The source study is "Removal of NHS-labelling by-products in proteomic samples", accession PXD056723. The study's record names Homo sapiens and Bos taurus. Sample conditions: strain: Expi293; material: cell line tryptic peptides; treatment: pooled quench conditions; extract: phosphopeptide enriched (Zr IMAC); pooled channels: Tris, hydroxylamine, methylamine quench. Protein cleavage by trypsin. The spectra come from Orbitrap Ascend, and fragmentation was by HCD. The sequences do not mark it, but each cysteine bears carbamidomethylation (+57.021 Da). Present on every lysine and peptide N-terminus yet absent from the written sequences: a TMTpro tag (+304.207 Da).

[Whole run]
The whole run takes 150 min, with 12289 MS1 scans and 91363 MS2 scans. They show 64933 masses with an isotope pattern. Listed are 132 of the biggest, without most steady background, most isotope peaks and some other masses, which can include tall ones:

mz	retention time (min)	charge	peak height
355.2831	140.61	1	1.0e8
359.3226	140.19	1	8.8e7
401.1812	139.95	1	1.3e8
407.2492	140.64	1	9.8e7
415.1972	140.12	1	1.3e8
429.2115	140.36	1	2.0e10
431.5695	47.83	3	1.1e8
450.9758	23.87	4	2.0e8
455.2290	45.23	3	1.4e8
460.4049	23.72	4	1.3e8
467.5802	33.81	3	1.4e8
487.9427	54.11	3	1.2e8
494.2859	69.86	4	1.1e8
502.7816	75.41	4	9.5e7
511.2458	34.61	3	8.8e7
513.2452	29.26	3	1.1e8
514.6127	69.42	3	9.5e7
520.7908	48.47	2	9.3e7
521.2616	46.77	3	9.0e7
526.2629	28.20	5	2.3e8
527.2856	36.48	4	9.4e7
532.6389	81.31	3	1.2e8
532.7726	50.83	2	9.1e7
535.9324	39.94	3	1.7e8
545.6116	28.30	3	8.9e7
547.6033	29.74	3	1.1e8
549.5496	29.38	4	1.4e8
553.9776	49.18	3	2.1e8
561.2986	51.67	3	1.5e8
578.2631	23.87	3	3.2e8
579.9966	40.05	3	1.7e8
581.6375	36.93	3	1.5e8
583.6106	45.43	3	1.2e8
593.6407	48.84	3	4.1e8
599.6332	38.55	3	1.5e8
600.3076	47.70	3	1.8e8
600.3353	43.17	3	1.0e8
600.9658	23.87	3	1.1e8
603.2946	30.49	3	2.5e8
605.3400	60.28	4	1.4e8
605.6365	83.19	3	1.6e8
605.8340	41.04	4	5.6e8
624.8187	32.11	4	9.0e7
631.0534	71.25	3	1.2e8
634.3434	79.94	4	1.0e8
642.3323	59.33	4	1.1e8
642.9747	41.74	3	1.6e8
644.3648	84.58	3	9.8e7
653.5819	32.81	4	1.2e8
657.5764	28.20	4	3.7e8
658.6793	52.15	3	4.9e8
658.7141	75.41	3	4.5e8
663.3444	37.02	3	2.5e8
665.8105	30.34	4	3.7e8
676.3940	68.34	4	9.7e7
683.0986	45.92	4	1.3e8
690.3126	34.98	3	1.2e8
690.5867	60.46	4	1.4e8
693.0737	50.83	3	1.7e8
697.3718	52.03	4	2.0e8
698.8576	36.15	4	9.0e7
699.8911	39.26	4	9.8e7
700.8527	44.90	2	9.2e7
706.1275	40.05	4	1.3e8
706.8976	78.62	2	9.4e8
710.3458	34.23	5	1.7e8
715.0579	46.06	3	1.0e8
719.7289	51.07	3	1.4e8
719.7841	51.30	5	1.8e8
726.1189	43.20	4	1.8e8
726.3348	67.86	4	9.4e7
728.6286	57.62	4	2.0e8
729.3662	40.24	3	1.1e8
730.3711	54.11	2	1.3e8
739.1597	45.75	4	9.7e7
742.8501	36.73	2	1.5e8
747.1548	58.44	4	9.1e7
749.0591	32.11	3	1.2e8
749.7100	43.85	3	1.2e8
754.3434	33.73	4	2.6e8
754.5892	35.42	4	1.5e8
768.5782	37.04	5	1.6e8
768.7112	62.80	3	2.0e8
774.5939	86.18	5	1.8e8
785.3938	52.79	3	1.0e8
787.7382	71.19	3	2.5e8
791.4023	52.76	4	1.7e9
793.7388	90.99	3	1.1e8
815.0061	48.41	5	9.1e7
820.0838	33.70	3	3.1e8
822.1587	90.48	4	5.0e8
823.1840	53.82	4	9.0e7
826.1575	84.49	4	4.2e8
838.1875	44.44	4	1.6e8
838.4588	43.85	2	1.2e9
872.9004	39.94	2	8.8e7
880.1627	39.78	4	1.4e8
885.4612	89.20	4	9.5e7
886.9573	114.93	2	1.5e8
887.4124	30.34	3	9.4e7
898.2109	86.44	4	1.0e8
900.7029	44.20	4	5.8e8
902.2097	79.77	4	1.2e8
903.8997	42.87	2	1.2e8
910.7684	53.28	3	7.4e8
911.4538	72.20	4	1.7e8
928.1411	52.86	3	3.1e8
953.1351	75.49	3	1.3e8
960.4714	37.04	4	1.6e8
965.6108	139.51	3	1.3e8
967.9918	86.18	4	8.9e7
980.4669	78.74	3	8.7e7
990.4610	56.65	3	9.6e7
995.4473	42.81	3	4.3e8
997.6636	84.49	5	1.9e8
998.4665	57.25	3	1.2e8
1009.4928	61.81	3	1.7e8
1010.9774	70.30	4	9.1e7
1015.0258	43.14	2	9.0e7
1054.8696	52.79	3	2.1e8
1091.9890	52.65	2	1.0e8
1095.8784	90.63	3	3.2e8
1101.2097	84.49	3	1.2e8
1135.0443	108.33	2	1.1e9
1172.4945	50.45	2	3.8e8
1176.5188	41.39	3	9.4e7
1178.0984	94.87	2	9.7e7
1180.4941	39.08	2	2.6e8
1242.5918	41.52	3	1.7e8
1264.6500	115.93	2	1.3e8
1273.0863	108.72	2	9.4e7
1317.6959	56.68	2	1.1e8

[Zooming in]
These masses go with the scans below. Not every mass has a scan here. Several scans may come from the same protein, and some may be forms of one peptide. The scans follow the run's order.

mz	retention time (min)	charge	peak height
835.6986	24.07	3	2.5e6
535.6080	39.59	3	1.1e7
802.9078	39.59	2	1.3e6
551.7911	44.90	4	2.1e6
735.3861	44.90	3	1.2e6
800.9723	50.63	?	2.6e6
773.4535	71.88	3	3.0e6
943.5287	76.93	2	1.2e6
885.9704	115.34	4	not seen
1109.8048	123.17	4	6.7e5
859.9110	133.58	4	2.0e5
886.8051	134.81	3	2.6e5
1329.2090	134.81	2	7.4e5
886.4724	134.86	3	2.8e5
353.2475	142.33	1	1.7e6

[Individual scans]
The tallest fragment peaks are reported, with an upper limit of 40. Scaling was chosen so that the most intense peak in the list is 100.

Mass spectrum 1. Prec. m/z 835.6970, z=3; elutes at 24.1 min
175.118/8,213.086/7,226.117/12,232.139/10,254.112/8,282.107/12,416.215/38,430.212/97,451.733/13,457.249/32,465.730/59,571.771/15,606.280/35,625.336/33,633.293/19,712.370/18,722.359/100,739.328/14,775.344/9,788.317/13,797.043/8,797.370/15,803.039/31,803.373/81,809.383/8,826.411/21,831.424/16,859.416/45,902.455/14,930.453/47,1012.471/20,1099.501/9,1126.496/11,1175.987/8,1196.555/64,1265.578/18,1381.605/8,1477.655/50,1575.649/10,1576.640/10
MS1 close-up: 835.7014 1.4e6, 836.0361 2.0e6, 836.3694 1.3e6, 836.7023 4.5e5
Fragment assignments: y1 (175.12), internal-PD (213.09), internal-PQ (226.12), y2 (232.14), b6^2+ (430.21), y4 (457.25), b7^2+ (465.73), b9^2+ (571.77), b10-H3PO4^2+ (606.28), y6 (625.34), y13-H3PO4^2+ (633.29), y7 (712.37), b5 (722.36), y15-H3PO4^2+ (739.33), y15^2+ (788.32), precursor-H3PO4^3+ (803.04), precursor-H3PO4^3+ iso1 (803.37), y8-NH3 (809.38), y8 (826.41), a6 (831.42), b6 (859.42), a7 (902.46), b7 (930.45), y10 (1012.47), y11 (1099.50), y12 (1196.56), y13-H3PO4 (1265.58), y15-H3PO4 (1477.66)
Candidate: TSGGDHAPDS[Phospho]PSGENSPAPQGR
Posterior probability: 99%
Alternatives: none in contention
Source protein: Structure-specific endonuclease subunit MUS81 (MUS81, Q96NY9)

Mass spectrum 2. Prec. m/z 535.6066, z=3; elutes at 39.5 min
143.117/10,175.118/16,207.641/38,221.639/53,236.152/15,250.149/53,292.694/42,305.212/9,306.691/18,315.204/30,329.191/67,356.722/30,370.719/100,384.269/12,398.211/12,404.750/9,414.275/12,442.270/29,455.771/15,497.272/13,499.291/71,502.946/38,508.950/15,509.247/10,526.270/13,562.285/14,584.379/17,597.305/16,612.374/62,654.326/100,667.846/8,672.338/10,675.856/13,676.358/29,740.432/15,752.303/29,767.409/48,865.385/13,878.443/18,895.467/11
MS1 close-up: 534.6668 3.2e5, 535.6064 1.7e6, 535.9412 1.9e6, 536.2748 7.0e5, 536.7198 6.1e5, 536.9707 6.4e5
Fragment assignments: y1 (175.12), b1^2+ (221.64), b2^2+ (250.15), whole tag (305.21), b3^2+ (306.69), y3 (329.19), b4^2+ (370.72), y4-H3PO4 (398.21), a1 (414.28), b1 (442.27), b6^2+ (455.77), b2 (499.29), precursor-H3PO4^3+ (502.95), y5-H3PO4 (526.27), a3 (584.38), y6-H3PO4 (597.31), b3 (612.37), y7-H3PO4 (654.33), b4 (740.43), y7 (752.30), y8-H3PO4 (767.41), y8 (865.39), y9-H3PO4 (895.47)
Candidate: HGLQLGAQS[Phospho]PGR
Posterior probability: 99%
Alternatives: none in contention
Source protein: Zinc finger protein 687 (ZNF687, Q8N1G0)

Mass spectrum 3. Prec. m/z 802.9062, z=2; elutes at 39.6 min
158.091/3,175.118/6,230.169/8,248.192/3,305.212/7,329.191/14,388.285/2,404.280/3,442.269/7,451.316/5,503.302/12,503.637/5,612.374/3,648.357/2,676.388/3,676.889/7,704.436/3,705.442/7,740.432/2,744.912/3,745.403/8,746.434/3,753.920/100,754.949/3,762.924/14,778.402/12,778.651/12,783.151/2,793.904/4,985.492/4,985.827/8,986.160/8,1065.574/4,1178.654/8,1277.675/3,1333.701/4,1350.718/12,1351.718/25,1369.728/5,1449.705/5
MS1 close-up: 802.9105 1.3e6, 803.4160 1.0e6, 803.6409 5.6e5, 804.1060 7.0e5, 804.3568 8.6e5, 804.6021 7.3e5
Same neutral mass as scan 2, at another charge and at about the same time. Shared peaks include that scan's b1, b3, b4, y1 and y3.
Fragment assignments: y1-NH3 (158.09), y1 (175.12), whole tag (305.21), y3 (329.19), b1 (442.27), b3 (612.37), b4 (740.43), precursor-H3PO4^2+ (753.92), precursor-H2O^2+ (793.90), y11-H3PO4 (1065.57), b9-H3PO4 (1178.65)
Candidate: HGLQLGAQS[Phospho]PGR
Posterior probability: 90%
Alternatives: none in contention
Source protein: Zinc finger protein 687 (ZNF687, Q8N1G0)

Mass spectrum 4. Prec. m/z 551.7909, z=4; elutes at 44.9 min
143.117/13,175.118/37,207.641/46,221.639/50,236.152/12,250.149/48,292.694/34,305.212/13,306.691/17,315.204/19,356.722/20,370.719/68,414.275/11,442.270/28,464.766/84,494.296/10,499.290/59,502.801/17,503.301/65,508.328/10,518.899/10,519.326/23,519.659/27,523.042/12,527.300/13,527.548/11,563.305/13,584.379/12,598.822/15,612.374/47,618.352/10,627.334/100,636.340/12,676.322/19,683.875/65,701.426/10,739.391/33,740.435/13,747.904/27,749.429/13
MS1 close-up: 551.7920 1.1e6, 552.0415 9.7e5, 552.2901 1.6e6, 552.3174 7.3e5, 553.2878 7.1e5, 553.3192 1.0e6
Against scan 2, the neutral mass is about 599.34 Da heavier. The peaks in common include that scan's b1^2+, b2, b2^2+, b3, b3^2+, b4, b4^2+ and y1.
Fragment assignments: y1 (175.12), b1^2+ (221.64), b2^2+ (250.15), whole tag (305.21), b3^2+ (306.69), b4^2+ (370.72), a1 (414.28), b1 (442.27), y9^2+ (464.77), b2 (499.29), precursor-H3PO4^4+ (527.30), precursor-H3PO4^4+ iso1 (527.55), y11-H3PO4^2+ (563.31), a3 (584.38), y12-H3PO4^2+ (598.82), b3 (612.37), y6 (618.35), y13-H3PO4^2+ (627.33), y13^2+ (676.32), y14-H3PO4^2+ (683.88), b4 (740.44), y15-H3PO4^2+ (747.90)
Candidate: HGLQLGAQS[Phospho]PGRGTTLAR
Posterior probability: 99%
Alternatives: none in contention
Source protein: Zinc finger protein 687 (ZNF687, Q8N1G0)

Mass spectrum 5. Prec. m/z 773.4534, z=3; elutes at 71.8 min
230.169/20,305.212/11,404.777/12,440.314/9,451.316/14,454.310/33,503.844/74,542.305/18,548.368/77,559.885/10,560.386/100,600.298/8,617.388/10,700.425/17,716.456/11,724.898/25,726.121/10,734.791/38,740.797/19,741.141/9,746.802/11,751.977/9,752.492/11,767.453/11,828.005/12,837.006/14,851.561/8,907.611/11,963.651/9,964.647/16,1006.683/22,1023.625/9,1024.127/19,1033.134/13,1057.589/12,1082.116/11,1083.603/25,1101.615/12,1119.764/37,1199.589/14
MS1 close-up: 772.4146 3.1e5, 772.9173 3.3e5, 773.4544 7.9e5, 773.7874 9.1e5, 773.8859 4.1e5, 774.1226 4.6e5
Fragment assignments: whole tag (305.21), b2^2+ (404.78), y1 (451.32), b3^2+ (454.31), b4^2+ (503.84), y2 (548.37), b5^2+ (560.39), y9^2+ (600.30), y3-H3PO4 (617.39), b9^2+ (716.46), precursor-H3PO4^3+ (740.80), b10^2+ (751.98), precursor-H2O^3+ (767.45), b12-H3PO4^2+ (837.01), b3 (907.61), b4 (1006.68), y9-H3PO4 (1101.62), b5 (1119.76), y9 (1199.59)
Candidate: KAVVLPGGTATS[Phospho]PK
Posterior probability: 98%
Alternatives: none in contention
Source protein: Zinc finger protein 687 (ZNF687, Q8N1G0)

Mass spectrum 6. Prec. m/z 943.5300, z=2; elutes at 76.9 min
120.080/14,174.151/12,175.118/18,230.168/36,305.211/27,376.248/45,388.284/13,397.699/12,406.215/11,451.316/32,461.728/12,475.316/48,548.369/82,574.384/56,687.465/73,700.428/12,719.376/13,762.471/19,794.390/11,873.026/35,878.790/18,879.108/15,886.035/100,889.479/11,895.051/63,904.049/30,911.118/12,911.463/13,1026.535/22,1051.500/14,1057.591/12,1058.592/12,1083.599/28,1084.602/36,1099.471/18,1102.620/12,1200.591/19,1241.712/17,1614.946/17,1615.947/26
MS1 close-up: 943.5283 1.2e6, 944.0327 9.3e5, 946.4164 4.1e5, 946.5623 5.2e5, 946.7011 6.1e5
Relative to scan 5, the neutral mass is about 432.29 Da lighter. Recurring here: that scan's y1 and y2. Shifted by that mass: scan 5's b3 to 475.32 (b2 here), b4 to 574.38 (b3 here), b5 to 687.47 (b4 here).
Fragment assignments: whole tag (305.21), b1 (376.25), y1 (451.32), b2 (475.32), y2 (548.37), b3 (574.38), b4 (687.47)
Candidate: AVVLPGGTATS[Phospho]PK
Posterior probability: 85%
Alternatives: AVVLPGGT[Phospho]ATSPK, probability 5%; AVVLPGGTAT[Phospho]SPK, probability 5%
Source protein: Zinc finger protein 687 (ZNF687, Q8N1G0)

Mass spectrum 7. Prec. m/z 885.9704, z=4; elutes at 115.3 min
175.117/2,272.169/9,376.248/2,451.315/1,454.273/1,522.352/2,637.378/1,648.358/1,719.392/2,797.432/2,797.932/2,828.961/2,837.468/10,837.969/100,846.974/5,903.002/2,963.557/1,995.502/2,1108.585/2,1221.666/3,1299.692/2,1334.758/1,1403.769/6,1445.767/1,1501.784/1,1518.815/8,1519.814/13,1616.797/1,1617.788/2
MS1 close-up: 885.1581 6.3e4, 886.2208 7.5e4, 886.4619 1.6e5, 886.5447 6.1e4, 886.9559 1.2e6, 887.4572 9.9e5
Fragment assignments: y1 (451.32), y2 (522.35), y3 (637.38), b11^2+ (797.43), b11^2+ iso1 (797.93), b6 (963.56), b23-H3PO4^2+ (1403.77)
Candidate: TGHILHPEYLQPLPSTPVS[Phospho]PIELDAK
Posterior probability: 40%
Alternatives: TGHILHPEYLQPLPST[Phospho]PVSPIELDAK, probability 15%; TGHILHPEYLQPLPS[Phospho]TPVSPIELDAK, probability 10%
Source protein: Zinc finger protein 503 (ZNF503, Q96F45), if the peptide is right

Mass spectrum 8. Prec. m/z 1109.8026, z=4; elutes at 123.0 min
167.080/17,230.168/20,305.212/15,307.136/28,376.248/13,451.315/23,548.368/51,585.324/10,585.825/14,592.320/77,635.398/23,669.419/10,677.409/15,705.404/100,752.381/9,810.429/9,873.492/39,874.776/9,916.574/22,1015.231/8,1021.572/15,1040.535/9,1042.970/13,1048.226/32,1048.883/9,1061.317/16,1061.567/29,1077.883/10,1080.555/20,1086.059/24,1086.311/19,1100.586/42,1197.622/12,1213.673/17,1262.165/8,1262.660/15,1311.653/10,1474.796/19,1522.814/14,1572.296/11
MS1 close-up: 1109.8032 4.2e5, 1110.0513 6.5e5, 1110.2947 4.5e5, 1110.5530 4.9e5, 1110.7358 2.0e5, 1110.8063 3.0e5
Fragment assignments: whole tag (305.21), b1 (376.25), y1 (451.32), y2 (548.37), b3 (592.32), y3 (635.40), a4 (677.41), b4 (705.40), b6 (873.49), y6 (916.57), b9-H3PO4 (1100.59), b10-H3PO4 (1197.62), y17-H3PO4^2+ (1262.17), y17-H3PO4^2+ iso1 (1262.66)
Candidate: ATDIPASAS[Phospho]PPPVAGVPFFKQS[Phospho]PGHQS[Phospho]PLASPK
Posterior probability: 75%
Alternatives: ATDIPAS[Phospho]ASPPPVAGVPFFKQS[Phospho]PGHQS[Phospho]PLASPK, probability 10%
Source protein: Zinc finger protein 687 (ZNF687, Q8N1G0)

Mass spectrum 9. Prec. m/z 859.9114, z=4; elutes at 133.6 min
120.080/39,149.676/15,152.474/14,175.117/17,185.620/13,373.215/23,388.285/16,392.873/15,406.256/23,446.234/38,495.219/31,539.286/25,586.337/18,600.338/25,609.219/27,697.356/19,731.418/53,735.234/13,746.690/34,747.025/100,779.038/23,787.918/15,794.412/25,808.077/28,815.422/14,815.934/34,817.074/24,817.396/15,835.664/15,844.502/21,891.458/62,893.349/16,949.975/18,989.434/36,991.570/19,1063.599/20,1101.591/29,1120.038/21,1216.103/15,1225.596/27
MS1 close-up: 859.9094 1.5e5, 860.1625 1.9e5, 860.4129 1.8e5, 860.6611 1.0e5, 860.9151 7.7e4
Fragment assignments: immonium F (120.08), y1 (175.12), y3 (373.22), b1 (406.26), y9-H3PO4^2+ (446.23), y9^2+ (495.22), y5-H3PO4 (539.29), b8^2+ (600.34), internal-PGDHSD (609.22), y7-H3PO4 (697.36), b4 (731.42), b18^3+ (746.69), b19^3+ (779.04), y8-H3PO4 (794.41), b12^2+ (815.42), b5 (844.50), y9-H3PO4 (891.46), b15^2+ (949.98), y9 (989.43), b6 (991.57), y11-H3PO4 (1101.59)
Candidate: TPLDLFAHFGPEPGDHSDPLPPSAPS[Phospho]PTR
Posterior probability: 98%
Alternatives: none in contention
Source protein: Zinc finger protein 687 (ZNF687, Q8N1G0)

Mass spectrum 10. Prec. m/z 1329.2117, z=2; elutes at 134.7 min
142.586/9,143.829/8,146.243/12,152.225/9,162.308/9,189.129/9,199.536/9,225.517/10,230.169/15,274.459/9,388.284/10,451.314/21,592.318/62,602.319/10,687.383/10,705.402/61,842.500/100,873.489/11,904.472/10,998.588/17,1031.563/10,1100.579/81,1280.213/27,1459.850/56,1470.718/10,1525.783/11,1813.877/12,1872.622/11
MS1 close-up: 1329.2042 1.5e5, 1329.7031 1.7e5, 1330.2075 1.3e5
Fragment assignments: y1 (451.31), b3 (592.32), b4 (705.40), y4 (842.50), b6 (873.49), y6 (998.59), b8 (1031.56), b9-H3PO4 (1100.58), precursor-H3PO4^2+ (1280.21), y11 (1459.85)
Candidate: ATDIPASAS[Phospho]PPPVAGVPFFK
Posterior probability: 85%
Alternatives: none in contention
Source protein: Zinc finger protein 687 (ZNF687, Q8N1G0)

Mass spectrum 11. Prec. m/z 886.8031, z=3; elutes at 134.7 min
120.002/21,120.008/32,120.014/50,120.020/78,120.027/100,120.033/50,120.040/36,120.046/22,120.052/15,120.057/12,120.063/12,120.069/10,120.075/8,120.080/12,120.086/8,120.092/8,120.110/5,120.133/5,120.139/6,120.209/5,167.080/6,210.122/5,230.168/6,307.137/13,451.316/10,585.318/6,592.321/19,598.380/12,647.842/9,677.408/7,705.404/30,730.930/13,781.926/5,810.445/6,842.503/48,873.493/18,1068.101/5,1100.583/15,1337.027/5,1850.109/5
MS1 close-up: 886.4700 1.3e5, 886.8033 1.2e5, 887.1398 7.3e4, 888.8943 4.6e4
Fragment assignments: immonium F (120.08), y1 (451.32), b3 (592.32), y2 (598.38), a4 (677.41), b4 (705.40), y4 (842.50), b6 (873.49), b9-H3PO4 (1100.58)
Candidate: ATDIPASAS[Phospho]PPPVAGVPFFK as its M+1 isotope
Posterior probability: 65%
Alternatives: ATDIPAS[Phospho]ASPPPVAGVPFFK as its M+1 isotope, probability 25%
Source protein: Zinc finger protein 687 (ZNF687, Q8N1G0)

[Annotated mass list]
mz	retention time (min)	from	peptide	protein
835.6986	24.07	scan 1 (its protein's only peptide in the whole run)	TSGGDHAPDS[Phospho]PSGENSPAPQGR	MUS81 (rests on one peptide)
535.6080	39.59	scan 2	HGLQLGAQS[Phospho]PGR	ZNF687
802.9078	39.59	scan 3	HGLQLGAQS[Phospho]PGR	ZNF687
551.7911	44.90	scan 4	HGLQLGAQS[Phospho]PGRGTTLAR	ZNF687
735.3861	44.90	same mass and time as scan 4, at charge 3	HGLQLGAQS[Phospho]PGRGTTLAR	ZNF687
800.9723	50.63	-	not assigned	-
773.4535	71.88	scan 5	KAVVLPGGTATS[Phospho]PK	ZNF687
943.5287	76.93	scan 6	AVVLPGGTATS[Phospho]PK (site uncertain)	ZNF687
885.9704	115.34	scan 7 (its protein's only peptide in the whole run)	TGHILHPEYLQPLPSTPVS[Phospho]PIELDAK (only a guess)	ZNF503, if the peptide is right (rests on one peptide)
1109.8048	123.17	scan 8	ATDIPASAS[Phospho]PPPVAGVPFFKQS[Phospho]PGHQS[Phospho]PLASPK (site uncertain)	ZNF687
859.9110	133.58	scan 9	TPLDLFAHFGPEPGDHSDPLPPSAPS[Phospho]PTR	ZNF687
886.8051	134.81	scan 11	ATDIPASAS[Phospho]PPPVAGVPFFK as its M+1 isotope (site uncertain)	ZNF687
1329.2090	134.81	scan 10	ATDIPASAS[Phospho]PPPVAGVPFFK	ZNF687
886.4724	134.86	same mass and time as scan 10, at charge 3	ATDIPASAS[Phospho]PPPVAGVPFFK	ZNF687
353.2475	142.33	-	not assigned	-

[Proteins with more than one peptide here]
- Scans 2, 3, 4, 5, 6, 8, 9, 10 and 11: 7 peptides of Zinc finger protein 687 (ZNF687, Q8N1G0). These scans cover residues 158-186, 245-277, 422-435 and 1049-1066 of its 1237 residues.